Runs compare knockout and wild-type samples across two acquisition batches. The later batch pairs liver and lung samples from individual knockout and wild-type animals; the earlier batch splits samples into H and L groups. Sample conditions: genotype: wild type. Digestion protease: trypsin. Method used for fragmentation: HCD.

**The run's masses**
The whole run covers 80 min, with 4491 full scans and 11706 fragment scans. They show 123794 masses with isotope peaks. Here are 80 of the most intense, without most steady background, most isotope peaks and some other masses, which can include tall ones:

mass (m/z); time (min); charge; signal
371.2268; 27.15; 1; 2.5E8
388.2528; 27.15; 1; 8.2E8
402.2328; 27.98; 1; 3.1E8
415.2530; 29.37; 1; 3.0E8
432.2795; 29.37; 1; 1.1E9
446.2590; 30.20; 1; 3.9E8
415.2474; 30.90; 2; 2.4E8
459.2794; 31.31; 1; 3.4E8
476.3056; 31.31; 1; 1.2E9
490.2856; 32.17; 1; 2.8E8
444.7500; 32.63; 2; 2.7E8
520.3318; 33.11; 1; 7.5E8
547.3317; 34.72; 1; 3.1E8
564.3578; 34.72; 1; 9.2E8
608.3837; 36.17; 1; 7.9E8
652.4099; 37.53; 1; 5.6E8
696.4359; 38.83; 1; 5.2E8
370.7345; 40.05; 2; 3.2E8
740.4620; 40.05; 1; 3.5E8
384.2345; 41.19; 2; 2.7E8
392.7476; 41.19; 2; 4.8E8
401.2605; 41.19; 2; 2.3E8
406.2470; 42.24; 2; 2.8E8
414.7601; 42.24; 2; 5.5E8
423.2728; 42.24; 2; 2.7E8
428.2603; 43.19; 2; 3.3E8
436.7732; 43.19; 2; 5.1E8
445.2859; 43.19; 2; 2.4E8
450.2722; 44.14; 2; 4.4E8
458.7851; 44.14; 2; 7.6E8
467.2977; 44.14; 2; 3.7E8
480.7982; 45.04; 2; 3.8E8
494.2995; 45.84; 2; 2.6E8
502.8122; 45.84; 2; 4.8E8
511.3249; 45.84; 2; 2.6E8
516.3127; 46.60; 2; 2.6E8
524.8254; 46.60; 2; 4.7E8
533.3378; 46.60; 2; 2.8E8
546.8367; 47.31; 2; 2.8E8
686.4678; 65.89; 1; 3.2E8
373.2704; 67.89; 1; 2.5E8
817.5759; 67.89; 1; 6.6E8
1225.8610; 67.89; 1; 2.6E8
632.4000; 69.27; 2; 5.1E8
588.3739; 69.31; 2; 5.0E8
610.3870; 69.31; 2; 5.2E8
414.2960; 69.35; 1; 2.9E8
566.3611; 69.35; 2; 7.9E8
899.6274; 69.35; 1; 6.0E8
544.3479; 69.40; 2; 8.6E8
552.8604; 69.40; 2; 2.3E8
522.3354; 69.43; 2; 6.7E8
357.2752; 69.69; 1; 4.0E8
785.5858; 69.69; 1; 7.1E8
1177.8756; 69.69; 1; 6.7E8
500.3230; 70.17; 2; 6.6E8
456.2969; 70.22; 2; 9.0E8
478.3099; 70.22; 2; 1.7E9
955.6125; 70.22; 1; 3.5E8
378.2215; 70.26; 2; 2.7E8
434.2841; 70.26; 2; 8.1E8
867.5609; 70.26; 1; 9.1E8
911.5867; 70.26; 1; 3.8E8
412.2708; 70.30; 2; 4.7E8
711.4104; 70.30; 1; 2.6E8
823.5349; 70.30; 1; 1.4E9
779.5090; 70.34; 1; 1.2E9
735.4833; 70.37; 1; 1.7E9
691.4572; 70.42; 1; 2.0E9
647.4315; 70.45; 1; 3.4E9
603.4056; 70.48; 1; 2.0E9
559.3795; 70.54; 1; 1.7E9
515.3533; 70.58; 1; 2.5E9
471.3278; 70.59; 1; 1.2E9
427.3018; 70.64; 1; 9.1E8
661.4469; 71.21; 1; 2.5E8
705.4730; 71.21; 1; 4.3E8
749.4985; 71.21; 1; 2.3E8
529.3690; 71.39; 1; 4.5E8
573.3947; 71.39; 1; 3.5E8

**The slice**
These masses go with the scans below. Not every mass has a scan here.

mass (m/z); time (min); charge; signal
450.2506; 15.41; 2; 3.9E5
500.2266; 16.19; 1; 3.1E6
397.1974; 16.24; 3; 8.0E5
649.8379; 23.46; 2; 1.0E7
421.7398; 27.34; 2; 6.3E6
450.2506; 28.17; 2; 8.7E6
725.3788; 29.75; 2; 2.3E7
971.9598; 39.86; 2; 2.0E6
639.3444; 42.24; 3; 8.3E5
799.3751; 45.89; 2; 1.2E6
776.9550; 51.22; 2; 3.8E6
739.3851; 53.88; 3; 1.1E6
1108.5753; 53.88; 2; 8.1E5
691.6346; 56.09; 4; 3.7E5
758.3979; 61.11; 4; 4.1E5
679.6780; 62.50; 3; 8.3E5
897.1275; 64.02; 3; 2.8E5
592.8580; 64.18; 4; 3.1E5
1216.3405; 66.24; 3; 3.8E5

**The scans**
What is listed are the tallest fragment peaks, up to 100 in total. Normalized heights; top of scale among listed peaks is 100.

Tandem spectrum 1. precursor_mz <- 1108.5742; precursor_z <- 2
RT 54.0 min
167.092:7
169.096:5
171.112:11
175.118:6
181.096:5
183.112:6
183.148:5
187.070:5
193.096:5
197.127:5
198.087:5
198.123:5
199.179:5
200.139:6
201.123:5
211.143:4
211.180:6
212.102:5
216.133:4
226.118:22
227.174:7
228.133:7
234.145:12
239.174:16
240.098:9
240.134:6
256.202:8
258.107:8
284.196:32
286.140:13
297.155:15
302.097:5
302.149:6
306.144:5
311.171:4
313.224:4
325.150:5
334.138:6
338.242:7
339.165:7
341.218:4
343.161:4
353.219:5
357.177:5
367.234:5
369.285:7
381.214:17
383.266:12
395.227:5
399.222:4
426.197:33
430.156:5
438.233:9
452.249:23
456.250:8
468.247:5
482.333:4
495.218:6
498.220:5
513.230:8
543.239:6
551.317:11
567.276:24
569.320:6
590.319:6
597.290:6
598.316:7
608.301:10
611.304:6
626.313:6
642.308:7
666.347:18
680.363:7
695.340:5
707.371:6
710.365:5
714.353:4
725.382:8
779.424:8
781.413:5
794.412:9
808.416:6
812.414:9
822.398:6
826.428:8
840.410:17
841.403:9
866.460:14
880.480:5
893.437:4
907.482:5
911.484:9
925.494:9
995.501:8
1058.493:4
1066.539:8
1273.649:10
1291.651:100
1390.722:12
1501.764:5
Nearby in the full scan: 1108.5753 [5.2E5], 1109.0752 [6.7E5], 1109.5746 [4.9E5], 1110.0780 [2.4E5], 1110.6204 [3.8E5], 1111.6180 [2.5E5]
Annotation:
234.145  y2+
381.214  y3+
452.249  y4+
567.276  y5+
666.347  y6+
779.424  y7+
866.460  y8+
995.501  y9+
1066.539  y10+
1291.651  y12+
1390.722  y13+
171.112  b2+
284.196  b3+
826.428  b8+
925.494  b9+
216.133  y2-H2O+
1273.649  y12-H2O+
551.317  b6-H2O+
680.363  b7-H2O+
808.416  b8-H2O+
907.482  b9-H2O+
256.202  a3+
183.112  int(SI-H2O)
187.070  int(DA)
197.127  int(VP)
198.123  int(PQ-CO)
199.179  int(LL-CO)
200.139  int(QV-CO)
201.123  int(SI)
226.118  int(PQ)
227.174  int(LL)
228.133  int(QV)
240.098  int(EQ-H2O)
258.107  int(EQ)
286.140  int(LGD)
297.155  int(PQA)
302.097  int(GDE)
306.144  int(AFS)
334.138  int(DAF)
339.165  int(EQV-H2O)
341.218  int(GLLG)
357.177  int(EQV)
399.222  int(LLGD)
426.197  int(PQAE)
430.156  int(GDEQ)
513.230  int(PQAES)
626.313  int(PQAESI)
Best hit: LGLLGDEQVPQAESIVDAFSK (99%)

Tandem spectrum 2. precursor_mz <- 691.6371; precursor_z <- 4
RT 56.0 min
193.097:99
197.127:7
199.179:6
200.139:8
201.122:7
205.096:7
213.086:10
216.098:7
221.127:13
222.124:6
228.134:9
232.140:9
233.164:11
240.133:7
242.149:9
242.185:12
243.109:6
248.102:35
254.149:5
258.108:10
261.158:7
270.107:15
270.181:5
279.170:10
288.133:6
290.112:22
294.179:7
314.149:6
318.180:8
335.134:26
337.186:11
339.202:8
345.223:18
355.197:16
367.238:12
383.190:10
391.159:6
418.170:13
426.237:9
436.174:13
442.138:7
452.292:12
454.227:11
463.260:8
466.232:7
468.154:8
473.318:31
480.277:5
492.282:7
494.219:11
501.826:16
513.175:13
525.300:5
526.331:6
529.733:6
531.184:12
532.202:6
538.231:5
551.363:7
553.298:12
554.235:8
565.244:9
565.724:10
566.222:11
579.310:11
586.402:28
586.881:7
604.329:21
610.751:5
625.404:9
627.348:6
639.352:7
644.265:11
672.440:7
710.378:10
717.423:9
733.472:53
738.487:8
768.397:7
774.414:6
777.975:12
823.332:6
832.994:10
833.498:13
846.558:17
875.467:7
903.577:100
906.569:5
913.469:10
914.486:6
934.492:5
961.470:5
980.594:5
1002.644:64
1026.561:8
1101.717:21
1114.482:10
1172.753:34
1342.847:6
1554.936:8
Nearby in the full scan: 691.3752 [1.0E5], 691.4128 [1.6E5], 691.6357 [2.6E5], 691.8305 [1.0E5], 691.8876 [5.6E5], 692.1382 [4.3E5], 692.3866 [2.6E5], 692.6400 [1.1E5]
Annotation:
232.140  y2+
345.223  y3+
473.318  y4+
586.402  y5+
733.472  y6+
367.238  y6++
846.558  y7+
903.577  y8+
452.292  y8++
1002.644  y9+
501.826  y9++
1101.717  y10+
551.363  y10++
1172.753  y11+
586.881  y11++
1342.847  y13+
1554.936  y15+
777.975  y15++
335.134  b2+
436.174  b3+
832.994  y16-H2O++
833.498  y16-NH3++
418.170  b3-H2O+
565.244  b4-H2O+
566.222  b4-NH3+
823.332  b7-NH3+
193.097  a1+
205.096  int(FG)
213.086  int(PD)
216.098  int(NT)
233.164  int(IF-CO)
242.149  int(GIA)
242.185  int(LK)
258.108  int(GEA)
261.158  int(IF)
270.107  int(PDG)
270.181  int(AVV)
318.180  int(GIF)
383.190  int(PDGI)
454.227  int(PDGIA)
553.298  int(PDGIAV)
Best hit: [Carbamidomethyl]-YNTFGEALKQPDGIAVVGIFLKIGR (70%)

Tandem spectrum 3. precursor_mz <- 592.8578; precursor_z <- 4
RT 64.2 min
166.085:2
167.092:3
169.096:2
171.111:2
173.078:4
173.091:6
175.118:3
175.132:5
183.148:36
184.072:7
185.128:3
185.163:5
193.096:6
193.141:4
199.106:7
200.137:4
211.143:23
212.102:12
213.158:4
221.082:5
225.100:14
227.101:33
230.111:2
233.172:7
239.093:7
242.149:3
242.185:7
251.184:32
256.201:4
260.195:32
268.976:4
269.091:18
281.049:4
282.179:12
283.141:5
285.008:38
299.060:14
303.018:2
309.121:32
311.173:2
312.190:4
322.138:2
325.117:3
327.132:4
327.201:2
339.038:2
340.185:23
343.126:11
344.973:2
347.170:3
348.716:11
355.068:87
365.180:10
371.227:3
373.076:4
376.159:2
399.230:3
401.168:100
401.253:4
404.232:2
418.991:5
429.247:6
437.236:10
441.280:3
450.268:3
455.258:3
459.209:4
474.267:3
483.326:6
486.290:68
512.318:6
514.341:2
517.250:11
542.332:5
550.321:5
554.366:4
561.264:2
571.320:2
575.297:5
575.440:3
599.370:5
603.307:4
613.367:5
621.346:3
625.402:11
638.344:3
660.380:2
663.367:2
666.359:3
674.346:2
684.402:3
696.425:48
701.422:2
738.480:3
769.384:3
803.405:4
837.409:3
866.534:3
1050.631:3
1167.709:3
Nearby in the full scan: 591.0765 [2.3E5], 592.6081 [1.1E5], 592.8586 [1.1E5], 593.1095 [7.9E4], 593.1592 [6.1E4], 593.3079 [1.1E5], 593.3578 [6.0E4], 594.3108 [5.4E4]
Annotation:
260.195  y2+
486.290  y4+
599.370  y5+
696.425  y6+
348.716  y6++
866.534  y8+
173.091  b2+
230.111  b3+
603.307  b6+
674.346  b7+
242.185  y2-H2O+
371.227  y3-H2O+
212.102  b3-H2O+
803.405  b8-H2O+
242.149  int(ALG)
282.179  int(PLA)
322.138  int(TGY)
340.185  int(LPE)
429.247  int(PLAF)
437.236  int(PLPE)
542.332  int(PLAFI)
550.321  int(PLPEI)
613.367  int(PLAFIA)
Best hit: ATGYPLAFIAAKIALGIPLPEIK via the M+1 peak (90%)

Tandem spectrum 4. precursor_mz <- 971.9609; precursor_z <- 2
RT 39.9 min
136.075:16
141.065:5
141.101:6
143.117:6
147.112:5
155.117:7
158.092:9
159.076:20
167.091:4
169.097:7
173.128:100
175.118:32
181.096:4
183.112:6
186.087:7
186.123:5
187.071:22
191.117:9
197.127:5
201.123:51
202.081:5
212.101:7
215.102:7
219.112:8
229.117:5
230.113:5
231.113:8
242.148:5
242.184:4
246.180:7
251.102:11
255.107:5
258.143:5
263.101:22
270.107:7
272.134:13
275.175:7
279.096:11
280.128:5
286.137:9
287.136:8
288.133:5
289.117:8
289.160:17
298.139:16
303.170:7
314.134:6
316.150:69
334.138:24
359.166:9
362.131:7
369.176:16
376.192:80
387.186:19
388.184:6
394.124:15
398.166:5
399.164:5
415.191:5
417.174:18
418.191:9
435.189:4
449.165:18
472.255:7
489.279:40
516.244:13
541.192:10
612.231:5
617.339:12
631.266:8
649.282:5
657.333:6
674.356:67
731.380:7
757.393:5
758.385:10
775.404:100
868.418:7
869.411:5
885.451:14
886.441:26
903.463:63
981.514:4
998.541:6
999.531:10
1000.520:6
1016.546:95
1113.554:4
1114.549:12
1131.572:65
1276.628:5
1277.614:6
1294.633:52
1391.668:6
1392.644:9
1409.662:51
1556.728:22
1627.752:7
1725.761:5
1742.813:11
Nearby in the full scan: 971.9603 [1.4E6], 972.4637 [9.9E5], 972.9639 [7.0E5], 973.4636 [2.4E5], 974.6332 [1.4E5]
Annotation:
175.118  y1+
289.160  y2+
376.192  y3+
489.279  y4+
617.339  y5+
674.356  y6+
775.404  y7+
903.463  y8+
1016.546  y9+
1131.572  y10+
1294.633  y11+
1409.662  y12+
1556.728  y13+
1627.752  y14+
201.123  b2+
316.150  b3+
387.186  b4+
649.282  b6+
158.092  y1-NH3+
272.134  y2-NH3+
359.166  y3-NH3+
472.255  y4-NH3+
657.333  y6-NH3+
757.393  y7-H2O+
885.451  y8-H2O+
886.441  y8-NH3+
998.541  y9-H2O+
1113.554  y10-H2O+
1114.549  y10-NH3+
1276.628  y11-H2O+
1277.614  y11-NH3+
1392.644  y12-NH3+
1725.761  y15-NH3+
183.112  b2-H2O+
298.139  b3-H2O+
369.176  b4-H2O+
516.244  b5-H2O+
631.266  b6-H2O+
173.128  a2+
141.065  int(TG-H2O)
159.076  int(TG)
186.087  int(GQ)
187.071  int(DA)
191.117  int(AF-CO)
202.081  int(SN)
212.101  int(QT-H2O)
215.102  int(VD)
219.112  int(AF)
229.117  int(DL)
230.113  int(QT)
242.148  int(LQ)
251.102  int(DY-CO)
263.101  int(FD)
279.096  int(DY)
286.137  int(VDA)
287.136  int(QTG)
334.138  int(DAF)
394.124  int(DYD)
415.191  int(QTGQ)
449.165  int(DAFD)
541.192  int(FDYD)
136.075  Y immonium
Best hit: TVDAFDYDLQTGQISNR (99%)

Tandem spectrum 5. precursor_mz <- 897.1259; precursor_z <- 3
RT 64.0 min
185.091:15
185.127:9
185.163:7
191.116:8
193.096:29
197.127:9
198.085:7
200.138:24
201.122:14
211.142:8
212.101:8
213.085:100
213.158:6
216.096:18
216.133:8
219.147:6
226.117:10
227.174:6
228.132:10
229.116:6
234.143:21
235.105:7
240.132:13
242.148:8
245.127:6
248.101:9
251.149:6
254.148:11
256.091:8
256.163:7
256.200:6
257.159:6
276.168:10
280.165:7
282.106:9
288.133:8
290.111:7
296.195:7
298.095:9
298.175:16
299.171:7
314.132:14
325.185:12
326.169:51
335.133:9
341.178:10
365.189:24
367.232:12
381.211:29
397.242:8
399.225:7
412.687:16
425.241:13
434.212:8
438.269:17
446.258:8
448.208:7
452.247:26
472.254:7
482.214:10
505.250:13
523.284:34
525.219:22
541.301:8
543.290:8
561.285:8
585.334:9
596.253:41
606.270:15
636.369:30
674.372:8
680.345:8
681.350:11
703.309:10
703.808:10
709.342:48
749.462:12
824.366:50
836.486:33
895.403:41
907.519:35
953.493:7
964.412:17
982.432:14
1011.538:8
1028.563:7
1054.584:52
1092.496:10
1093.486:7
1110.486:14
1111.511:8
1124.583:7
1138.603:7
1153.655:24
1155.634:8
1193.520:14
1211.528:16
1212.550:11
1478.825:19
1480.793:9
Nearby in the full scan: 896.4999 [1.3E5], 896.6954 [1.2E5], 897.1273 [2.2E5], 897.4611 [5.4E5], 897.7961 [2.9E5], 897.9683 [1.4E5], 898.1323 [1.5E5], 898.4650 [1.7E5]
Annotation:
234.143  y2+
381.211  y3+
452.247  y4+
523.284  y5+
636.369  y6+
836.486  y8+
907.519  y9+
1054.584  y10+
1153.655  y11+
1478.825  y14+
228.132  b2+
365.189  b3+
525.219  b4+
596.253  b5+
709.342  b6+
824.366  b7+
412.687  b7++
895.403  b8+
448.208  b8++
982.432  b9+
1110.486  b10+
1211.528  b11+
606.270  b11++
216.133  y2-H2O+
964.412  b9-H2O+
1092.496  b10-H2O+
1193.520  b11-H2O+
703.309  b13-H2O++
703.808  b13-NH3++
200.138  a2+
681.350  a6+
185.091  int(PD-CO)
185.127  int(AI)
185.163  int(IV-CO)
198.085  int(SQ-H2O)
201.122  int(SI)
213.085  int(PD)
213.158  int(IV)
216.096  int(SQ)
227.174  int(IL)
229.116  int(ID)
235.105  int(FS)
251.149  int(IH)
256.163  int(LAA)
298.095  int(HC[Carbamidomethyl])
314.132  int(TPD)
326.169  int(PDI)
482.214  int(IHC[Carbamidomethyl]A)
Best hit: [Carbamidomethyl]-GIHC[Carbamidomethyl]AIDASQTPDIVFASILAAFSK (75%)

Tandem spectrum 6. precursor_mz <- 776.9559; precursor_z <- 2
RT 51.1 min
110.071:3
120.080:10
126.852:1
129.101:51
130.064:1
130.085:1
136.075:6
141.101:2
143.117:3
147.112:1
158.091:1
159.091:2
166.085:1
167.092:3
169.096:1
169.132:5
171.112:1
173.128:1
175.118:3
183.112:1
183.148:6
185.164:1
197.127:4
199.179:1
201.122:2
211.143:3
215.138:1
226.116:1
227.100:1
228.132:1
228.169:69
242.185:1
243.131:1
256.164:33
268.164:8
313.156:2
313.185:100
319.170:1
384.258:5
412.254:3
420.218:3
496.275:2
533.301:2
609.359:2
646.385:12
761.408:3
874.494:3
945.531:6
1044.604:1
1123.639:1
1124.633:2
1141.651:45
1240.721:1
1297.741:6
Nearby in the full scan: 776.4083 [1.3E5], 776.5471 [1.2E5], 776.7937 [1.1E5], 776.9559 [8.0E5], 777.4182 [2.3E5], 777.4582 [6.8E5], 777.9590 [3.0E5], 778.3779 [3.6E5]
Annotation:
175.118  y1+
319.170  y3+
420.218  y4+
533.301  y5+
646.385  y6+
761.408  y7+
874.494  y8+
945.531  y9+
1044.604  y10+
1141.651  y11+
1240.721  y12+
1297.741  y13+
256.164  b2+
313.185  b3+
412.254  b4+
158.091  y1-NH3+
1123.639  y11-H2O+
1124.633  y11-NH3+
129.101  a1+
228.169  a2+
384.258  a4+
143.117  int(VA-CO)
169.132  int(VP-CO)
171.112  int(VA)
197.127  int(VP)
215.138  int(IT)
268.164  int(PVA)
496.275  int(PVALD)
609.359  int(PVALDL)
Best hit: [Carbamidomethyl]-VVGVPVALDLITSGR (70%)

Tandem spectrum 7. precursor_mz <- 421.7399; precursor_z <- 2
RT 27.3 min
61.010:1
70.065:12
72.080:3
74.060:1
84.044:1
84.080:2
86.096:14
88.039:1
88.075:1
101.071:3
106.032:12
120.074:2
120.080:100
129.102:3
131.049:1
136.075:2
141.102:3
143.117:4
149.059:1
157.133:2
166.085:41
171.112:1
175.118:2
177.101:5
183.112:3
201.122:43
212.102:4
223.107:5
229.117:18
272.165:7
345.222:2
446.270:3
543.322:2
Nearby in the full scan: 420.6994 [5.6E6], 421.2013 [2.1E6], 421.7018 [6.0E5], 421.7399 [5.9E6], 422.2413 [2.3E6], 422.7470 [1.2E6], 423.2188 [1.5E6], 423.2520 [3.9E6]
Annotation:
175.118  y1+
345.222  y3+
446.270  y4+
543.322  y5+
272.165  y5++
229.117  b2+
88.039  a1+
201.122  a2+
70.065  P immonium
74.060  T immonium
86.096  L/I immonium
Best hit: DLAPTGIR (95%)

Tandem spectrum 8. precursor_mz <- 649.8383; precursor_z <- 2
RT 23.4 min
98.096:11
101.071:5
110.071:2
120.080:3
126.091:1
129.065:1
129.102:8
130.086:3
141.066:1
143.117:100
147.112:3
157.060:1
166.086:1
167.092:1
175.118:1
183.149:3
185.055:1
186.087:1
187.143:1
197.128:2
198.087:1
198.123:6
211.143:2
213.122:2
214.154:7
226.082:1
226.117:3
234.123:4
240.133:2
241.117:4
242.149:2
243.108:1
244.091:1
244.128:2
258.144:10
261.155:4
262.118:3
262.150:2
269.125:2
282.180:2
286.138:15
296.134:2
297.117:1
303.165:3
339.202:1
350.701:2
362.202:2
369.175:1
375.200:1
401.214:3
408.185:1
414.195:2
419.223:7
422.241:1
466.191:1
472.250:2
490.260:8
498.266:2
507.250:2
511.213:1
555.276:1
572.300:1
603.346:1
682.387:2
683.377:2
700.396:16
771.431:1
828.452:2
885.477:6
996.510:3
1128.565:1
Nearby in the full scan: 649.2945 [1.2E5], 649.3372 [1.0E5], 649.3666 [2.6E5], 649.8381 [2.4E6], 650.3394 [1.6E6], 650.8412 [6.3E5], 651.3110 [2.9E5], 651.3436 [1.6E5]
Annotation:
147.112  y1+
261.155  y2+
362.202  y3+
419.223  y4+
490.260  y5+
603.346  y6+
700.396  y7+
350.701  y7++
771.431  y8+
828.452  y9+
885.477  y10+
1128.565  y12+
286.138  b2+
414.195  b3+
129.102  y1-H2O+
130.086  y1-NH3+
244.128  y2-NH3+
401.214  y4-H2O+
472.250  y5-H2O+
682.387  y7-H2O+
996.510  y11-NH3+
498.266  y11-H2O++
511.213  b5-NH3+
143.117  a1+
258.144  a2+
129.065  int(GA)
183.149  int(PL-CO)
186.087  int(QG)
211.143  int(PL)
226.117  int(GAP)
242.149  int(LAG)
243.108  int(QGG)
244.091  int(DQ)
282.180  int(APL)
339.202  int(GAPL)
101.071  Q immonium
Best hit: [Carbamidomethyl]-LDQGGAPLAGTNK (90%)

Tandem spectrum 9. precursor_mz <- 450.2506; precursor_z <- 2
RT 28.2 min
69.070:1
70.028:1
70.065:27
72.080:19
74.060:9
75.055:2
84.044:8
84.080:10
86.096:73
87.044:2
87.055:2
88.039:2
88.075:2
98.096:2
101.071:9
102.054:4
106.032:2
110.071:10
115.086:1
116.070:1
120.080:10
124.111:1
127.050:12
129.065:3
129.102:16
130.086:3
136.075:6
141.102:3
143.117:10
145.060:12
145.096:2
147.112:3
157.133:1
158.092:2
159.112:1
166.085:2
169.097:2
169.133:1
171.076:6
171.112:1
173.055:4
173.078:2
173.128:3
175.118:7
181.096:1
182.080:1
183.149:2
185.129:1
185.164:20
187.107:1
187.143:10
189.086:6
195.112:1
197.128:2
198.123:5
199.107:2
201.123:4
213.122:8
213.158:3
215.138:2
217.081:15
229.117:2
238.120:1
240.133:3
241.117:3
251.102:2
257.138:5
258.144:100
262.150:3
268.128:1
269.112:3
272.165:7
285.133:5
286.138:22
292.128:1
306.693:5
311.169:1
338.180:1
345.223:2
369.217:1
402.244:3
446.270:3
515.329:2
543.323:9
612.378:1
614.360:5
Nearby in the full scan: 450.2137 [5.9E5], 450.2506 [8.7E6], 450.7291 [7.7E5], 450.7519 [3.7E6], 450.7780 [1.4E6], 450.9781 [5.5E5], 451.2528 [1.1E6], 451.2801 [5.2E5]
Compared with scan 7, this peptide measures about 57.02 Da heavier. The peaks in common include scan 7's y1+, y3+, y4+, y5+ and y5++. Shifted by that mass: scan 7's b2+ to 286.138.
Annotation:
175.118  y1+
345.223  y3+
446.270  y4+
543.323  y5+
272.165  y5++
614.360  y6+
173.055  b1+
286.138  b2+
158.092  y1-NH3+
268.128  b2-H2O+
145.060  a1+
258.144  a2+
141.102  int(AP-CO)
143.117  int(GI-CO)
157.133  int(LA-CO)
169.097  int(AP)
171.112  int(GI)
181.096  int(PT-H2O)
185.129  int(LA)
199.107  int(PT)
70.065  P immonium
74.060  T immonium
86.096  L/I immonium
88.039  D immonium
Best hit: [Carbamidomethyl]-DLAPTGIR (65%); alternatively D[Carbamidomethyl]LAPTGIR (5%)

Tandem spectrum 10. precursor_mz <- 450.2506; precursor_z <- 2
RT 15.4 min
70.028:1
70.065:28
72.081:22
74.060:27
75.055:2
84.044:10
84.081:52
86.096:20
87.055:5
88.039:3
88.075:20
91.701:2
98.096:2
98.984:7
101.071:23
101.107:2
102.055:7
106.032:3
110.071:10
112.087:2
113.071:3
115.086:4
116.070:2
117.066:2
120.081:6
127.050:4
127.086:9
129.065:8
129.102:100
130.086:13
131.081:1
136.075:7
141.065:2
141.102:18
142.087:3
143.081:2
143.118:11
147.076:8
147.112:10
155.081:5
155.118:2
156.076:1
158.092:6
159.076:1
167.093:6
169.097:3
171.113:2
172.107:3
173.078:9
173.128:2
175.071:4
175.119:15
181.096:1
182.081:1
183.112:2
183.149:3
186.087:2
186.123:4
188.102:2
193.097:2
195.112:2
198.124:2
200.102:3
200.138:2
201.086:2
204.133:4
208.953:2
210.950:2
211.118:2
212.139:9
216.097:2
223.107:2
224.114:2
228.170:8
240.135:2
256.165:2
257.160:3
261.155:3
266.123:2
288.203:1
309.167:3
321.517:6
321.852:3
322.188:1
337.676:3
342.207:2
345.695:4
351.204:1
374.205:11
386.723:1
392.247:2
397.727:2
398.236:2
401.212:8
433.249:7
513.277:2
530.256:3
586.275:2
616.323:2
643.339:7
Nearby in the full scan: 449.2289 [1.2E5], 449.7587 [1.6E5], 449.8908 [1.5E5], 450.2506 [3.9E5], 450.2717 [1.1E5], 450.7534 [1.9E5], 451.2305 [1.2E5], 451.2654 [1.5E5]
Annotation:
175.119  y1+
401.212  y3+
530.256  y4+
643.339  y5+
129.065  b1+
257.160  b2+
158.092  y1-NH3+
240.135  b2-NH3+
101.071  a1+
70.065  P immonium
84.044  E-H2O immonium
84.081  K-NH3 immonium
86.096  L/I immonium
101.107  K immonium
102.055  E immonium
112.087  R-NH3 immonium
Best hit: [Carbamidomethyl]-AKLEPER (35%)

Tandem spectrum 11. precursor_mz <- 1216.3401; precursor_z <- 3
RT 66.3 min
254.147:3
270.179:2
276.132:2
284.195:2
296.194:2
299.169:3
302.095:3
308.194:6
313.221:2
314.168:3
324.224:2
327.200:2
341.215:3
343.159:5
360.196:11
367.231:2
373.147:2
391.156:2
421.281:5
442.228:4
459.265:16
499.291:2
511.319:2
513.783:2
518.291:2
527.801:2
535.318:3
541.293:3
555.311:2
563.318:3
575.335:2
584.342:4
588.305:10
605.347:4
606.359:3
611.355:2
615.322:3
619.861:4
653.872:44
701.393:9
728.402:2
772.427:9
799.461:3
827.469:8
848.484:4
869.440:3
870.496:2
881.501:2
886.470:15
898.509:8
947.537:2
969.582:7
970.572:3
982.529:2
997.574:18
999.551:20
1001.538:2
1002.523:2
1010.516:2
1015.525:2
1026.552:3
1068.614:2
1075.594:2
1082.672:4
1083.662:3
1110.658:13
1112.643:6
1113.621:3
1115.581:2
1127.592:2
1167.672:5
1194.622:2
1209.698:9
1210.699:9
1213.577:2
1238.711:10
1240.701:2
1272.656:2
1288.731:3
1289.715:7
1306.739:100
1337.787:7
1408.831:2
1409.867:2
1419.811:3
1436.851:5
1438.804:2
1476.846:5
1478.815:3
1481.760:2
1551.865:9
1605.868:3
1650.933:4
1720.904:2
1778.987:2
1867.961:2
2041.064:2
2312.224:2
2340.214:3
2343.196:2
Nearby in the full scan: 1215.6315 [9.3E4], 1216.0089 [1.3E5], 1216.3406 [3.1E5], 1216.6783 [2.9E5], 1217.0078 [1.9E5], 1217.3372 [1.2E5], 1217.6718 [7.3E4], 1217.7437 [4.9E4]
Annotation:
360.196  y3+
459.265  y4+
588.305  y5+
701.393  y6+
772.427  y7+
886.470  y8+
999.551  y9+
1112.643  y10+
1209.698  y11+
605.347  y11++
1306.739  y12+
653.872  y12++
1419.811  y13+
1476.846  y14+
1605.868  y15+
1720.904  y16+
1867.961  y17+
615.322  b7+
728.402  b8+
827.469  b9+
898.509  b10+
997.574  b11+
499.291  b11++
1110.658  b12+
1167.672  b13+
584.342  b13++
1238.711  b14+
619.861  b14++
1337.787  b15+
1436.851  b16+
1551.865  b17+
1650.933  b18+
1778.987  b19+
2340.214  b24+
869.440  y8-NH3+
982.529  y9-NH3+
1288.731  y12-H2O+
1289.715  y12-NH3+
575.335  b13-H2O++
611.355  b14-NH3++
881.501  b19-NH3++
969.582  a11+
270.179  int(VAV)
276.132  int(QF)
284.195  int(IVA)
299.169  int(LNA)
302.095  int(DEG)
308.194  int(LPP)
314.168  int(VVD)
324.224  int(PIL)
327.200  int(GAVV)
341.215  int(ILN)
343.159  int(DVQ)
391.156  int(QFD)
421.281  int(LPPI)
442.228  int(VDVQ)
535.318  int(PPILN)
606.359  int(PPILNA)
1210.699  y11+ isotope
Best hit: AGATTGRIVAVIGAVVDVQFDEGLPPILNALEVQGR via the M+1 peak (60%); alternatively AGTATGRIVAVIGAVVDVQFDEGLPPILNALEVQGR via the M+1 peak (30%)

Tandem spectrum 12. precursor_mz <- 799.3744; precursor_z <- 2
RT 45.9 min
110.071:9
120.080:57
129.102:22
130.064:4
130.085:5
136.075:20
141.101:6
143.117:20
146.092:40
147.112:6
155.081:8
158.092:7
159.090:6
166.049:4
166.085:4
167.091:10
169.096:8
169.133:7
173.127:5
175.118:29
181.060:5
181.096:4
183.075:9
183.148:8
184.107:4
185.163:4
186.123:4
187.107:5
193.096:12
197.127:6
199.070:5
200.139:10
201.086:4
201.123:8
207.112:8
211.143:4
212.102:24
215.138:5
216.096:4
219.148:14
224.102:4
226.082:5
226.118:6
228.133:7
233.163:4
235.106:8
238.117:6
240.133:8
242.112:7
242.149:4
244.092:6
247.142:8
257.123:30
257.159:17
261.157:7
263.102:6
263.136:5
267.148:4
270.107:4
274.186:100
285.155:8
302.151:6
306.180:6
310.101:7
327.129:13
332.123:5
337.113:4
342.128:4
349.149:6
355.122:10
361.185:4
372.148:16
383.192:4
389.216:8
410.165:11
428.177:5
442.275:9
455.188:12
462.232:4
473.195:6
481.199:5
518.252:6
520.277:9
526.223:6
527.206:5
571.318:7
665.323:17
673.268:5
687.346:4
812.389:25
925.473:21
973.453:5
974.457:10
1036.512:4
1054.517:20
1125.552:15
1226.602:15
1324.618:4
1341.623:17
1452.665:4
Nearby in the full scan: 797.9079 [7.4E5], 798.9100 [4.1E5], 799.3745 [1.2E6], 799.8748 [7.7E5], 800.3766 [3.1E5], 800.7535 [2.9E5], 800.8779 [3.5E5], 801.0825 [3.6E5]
Annotation:
175.118  y1+
274.186  y2+
389.216  y3+
518.252  y4+
665.323  y5+
812.389  y6+
925.473  y7+
1054.517  y8+
1125.552  y9+
1226.602  y10+
1341.623  y11+
257.123  b2+
372.148  b3+
473.195  b4+
673.268  b6+
158.092  y1-NH3+
257.159  y2-NH3+
1036.512  y8-H2O+
1324.618  y11-NH3+
1452.665  y12-NH3+
355.122  b3-NH3+
455.188  b4-H2O+
526.223  b5-H2O+
527.206  b5-NH3+
183.075  int(AE-H2O)
201.086  int(AE)
216.096  int(QD-CO)
233.163  int(LF-CO)
244.092  int(QD)
261.157  int(LF)
120.080  F immonium
Best hit: [Carbamidomethyl]-AQDTAELFFEDVR (70%)

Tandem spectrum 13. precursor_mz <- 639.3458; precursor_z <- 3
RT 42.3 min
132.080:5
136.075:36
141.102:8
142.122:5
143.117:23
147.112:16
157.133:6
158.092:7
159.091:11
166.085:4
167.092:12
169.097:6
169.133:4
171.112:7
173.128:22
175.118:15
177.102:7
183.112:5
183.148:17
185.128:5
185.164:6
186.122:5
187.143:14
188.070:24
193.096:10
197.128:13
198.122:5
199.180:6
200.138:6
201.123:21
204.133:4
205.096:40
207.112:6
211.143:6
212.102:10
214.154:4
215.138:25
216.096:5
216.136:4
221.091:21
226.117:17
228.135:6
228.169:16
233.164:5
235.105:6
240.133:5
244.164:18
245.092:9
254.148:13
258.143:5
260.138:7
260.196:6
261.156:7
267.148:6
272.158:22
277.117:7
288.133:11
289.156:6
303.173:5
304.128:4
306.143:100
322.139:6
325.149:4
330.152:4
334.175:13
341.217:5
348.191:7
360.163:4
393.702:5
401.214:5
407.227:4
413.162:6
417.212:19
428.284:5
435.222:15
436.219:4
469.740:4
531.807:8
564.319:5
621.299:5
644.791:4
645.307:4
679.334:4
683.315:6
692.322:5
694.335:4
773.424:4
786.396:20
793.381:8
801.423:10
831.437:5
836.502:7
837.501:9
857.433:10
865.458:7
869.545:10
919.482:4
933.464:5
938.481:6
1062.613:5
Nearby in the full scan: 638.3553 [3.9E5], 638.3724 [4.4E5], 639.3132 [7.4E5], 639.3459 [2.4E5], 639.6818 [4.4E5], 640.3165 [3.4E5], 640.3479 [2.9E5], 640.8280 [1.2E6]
Annotation: no assignments
Best hit: unknown

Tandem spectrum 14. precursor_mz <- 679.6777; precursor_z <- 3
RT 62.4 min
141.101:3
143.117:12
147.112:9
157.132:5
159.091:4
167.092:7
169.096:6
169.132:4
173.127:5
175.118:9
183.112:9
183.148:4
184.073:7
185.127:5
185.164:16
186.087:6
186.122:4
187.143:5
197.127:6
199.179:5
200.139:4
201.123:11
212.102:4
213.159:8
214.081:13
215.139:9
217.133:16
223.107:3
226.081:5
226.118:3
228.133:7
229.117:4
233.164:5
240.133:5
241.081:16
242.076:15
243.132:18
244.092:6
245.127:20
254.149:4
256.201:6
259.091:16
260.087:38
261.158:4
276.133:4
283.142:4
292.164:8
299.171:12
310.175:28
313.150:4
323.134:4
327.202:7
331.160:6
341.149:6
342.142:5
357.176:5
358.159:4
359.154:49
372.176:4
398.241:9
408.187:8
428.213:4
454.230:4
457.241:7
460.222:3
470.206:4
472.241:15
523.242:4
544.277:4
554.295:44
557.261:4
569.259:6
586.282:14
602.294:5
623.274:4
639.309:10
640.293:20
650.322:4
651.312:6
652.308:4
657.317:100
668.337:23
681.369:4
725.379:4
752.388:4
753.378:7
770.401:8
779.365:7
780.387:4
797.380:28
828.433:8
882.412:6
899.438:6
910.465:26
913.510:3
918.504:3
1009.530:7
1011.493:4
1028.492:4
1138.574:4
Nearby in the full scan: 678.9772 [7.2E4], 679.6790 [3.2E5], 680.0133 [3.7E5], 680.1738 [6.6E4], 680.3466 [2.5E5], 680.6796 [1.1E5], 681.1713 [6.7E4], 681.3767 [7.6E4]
Annotation:
147.112  y1+
310.175  y2+
457.241  y3+
554.295  y4+
668.337  y5+
797.380  y6+
910.465  y7+
1009.530  y8+
1138.574  y9+
260.087  b2+
359.154  b3+
472.241  b4+
586.282  b5+
657.317  b6+
770.401  b7+
899.438  b8+
1028.492  b9+
292.164  y2-H2O+
651.312  y5-NH3+
779.365  y6-H2O+
242.076  b2-H2O+
454.230  b4-H2O+
569.259  b5-NH3+
639.309  b6-H2O+
640.293  b6-NH3+
752.388  b7-H2O+
753.378  b7-NH3+
882.412  b8-NH3+
331.160  a3+
157.132  int(AL-CO)
185.127  int(AL)
185.164  int(VL-CO)
186.087  int(NA)
200.139  int(LN-CO)
201.123  int(EV-CO)
212.102  int(NP)
213.159  int(VL)
215.139  int(LE-CO)
217.133  int(PF-CO)
226.081  int(EN-H2O)
228.133  int(LN)
229.117  int(EV)
241.081  int(EE-H2O)
243.132  int(LE)
244.092  int(EN)
245.127  int(PF)
259.091  int(EE)
299.171  int(LNA)
327.202  int(VLN)
357.176  int(IEN)
358.159  int(EEV)
372.176  int(LEE)
398.241  int(VLNA)
408.187  int(PFY)
428.213  int(NALE)
Best hit: [Carbamidomethyl]-SDVLNALEEVIENPFYK (75%)

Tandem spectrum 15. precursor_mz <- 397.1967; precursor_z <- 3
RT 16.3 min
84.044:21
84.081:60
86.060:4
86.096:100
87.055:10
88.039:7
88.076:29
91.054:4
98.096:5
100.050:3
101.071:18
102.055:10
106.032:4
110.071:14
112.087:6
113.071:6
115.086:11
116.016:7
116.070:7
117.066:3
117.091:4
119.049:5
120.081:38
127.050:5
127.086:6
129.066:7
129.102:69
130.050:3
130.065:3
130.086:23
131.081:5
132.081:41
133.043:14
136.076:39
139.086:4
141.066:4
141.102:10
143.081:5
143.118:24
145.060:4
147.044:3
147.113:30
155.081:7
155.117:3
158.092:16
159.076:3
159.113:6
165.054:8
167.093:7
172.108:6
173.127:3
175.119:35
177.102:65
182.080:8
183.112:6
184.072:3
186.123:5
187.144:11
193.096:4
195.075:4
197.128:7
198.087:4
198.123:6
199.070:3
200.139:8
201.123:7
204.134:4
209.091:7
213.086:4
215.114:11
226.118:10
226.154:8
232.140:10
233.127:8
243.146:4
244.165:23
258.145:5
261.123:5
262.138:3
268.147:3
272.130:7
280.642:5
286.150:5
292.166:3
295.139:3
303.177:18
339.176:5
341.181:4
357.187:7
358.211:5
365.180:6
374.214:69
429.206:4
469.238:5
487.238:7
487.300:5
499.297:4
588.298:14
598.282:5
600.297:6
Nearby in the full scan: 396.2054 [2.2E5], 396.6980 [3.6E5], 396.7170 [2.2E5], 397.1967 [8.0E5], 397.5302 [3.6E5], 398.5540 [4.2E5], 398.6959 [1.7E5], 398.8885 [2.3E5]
Annotation:
175.119  y1+
232.140  y2+
303.177  y3+
374.214  y4+
487.300  y5+
243.146  b2+
429.206  b4+
272.130  b5++
158.092  y1-NH3+
215.114  y2-NH3+
286.150  y3-NH3+
357.187  y4-NH3+
226.118  b2-NH3+
113.071  b2-H2O++
87.055  a1+
84.044  E-H2O immonium
84.081  K-NH3 immonium
86.096  L/I immonium
102.055  E immonium
112.087  R-NH3 immonium
133.043  C(cam) immonium
Best hit: NKGENC[Carbamidomethyl]IAAGR (98%)

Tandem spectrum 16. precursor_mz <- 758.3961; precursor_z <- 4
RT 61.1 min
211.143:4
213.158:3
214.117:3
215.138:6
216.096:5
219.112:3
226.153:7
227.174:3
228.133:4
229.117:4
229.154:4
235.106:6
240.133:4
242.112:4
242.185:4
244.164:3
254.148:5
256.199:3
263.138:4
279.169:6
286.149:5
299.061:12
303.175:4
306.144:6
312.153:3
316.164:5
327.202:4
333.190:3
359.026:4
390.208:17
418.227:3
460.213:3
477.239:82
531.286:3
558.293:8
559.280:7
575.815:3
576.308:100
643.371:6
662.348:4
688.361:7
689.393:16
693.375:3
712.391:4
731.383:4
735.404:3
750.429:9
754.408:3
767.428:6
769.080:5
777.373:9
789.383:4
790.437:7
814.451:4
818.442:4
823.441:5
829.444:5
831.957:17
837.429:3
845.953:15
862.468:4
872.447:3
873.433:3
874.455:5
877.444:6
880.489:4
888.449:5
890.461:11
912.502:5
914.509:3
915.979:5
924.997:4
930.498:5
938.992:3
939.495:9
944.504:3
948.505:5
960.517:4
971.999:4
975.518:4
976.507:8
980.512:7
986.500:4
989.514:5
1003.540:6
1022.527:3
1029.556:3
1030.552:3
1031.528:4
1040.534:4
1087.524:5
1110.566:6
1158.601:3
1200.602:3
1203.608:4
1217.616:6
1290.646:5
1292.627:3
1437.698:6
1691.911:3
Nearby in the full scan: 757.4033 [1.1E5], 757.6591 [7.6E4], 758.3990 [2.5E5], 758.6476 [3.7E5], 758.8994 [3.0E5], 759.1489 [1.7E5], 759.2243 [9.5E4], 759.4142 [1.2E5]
Annotation:
767.428  y6+
1040.534  y8+
1203.608  y9+
1290.646  y10+
1437.698  y11+
818.442  y13++
643.371  b7+
877.444  b9+
976.507  b10+
242.185  y2-H2O+
1022.527  y8-H2O+
228.133  b5-H2O++
712.391  b8-H2O+
986.500  b19-H2O++
Best hit: KGSISGISM[Oxidation]VLAAYVVFSYC[Carbamidomethyl]ISYKELK via the M+1 peak (85%)

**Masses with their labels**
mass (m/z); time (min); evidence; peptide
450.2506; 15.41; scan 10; [Carbamidomethyl]-AKLEPER (only a guess)
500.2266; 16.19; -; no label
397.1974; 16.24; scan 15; NKGENC[Carbamidomethyl]IAAGR
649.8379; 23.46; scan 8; [Carbamidomethyl]-LDQGGAPLAGTNK
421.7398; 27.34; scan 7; DLAPTGIR
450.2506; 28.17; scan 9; [Carbamidomethyl]-DLAPTGIR (uncertain)
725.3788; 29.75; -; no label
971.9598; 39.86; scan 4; TVDAFDYDLQTGQISNR
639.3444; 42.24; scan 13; no label
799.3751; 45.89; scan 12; [Carbamidomethyl]-AQDTAELFFEDVR (uncertain)
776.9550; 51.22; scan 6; [Carbamidomethyl]-VVGVPVALDLITSGR (uncertain)
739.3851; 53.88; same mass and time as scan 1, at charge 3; LGLLGDEQVPQAESIVDAFSK
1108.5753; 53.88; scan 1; LGLLGDEQVPQAESIVDAFSK
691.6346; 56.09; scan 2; [Carbamidomethyl]-YNTFGEALKQPDGIAVVGIFLKIGR (uncertain)
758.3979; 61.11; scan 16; KGSISGISM[Oxidation]VLAAYVVFSYC[Carbamidomethyl]ISYKELK via the M+1 peak
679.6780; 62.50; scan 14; [Carbamidomethyl]-SDVLNALEEVIENPFYK (uncertain)
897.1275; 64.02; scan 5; [Carbamidomethyl]-GIHC[Carbamidomethyl]AIDASQTPDIVFASILAAFSK (uncertain)
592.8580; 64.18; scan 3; ATGYPLAFIAAKIALGIPLPEIK via the M+1 peak
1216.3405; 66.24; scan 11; AGATTGRIVAVIGAVVDVQFDEGLPPILNALEVQGR via the M+1 peak (uncertain)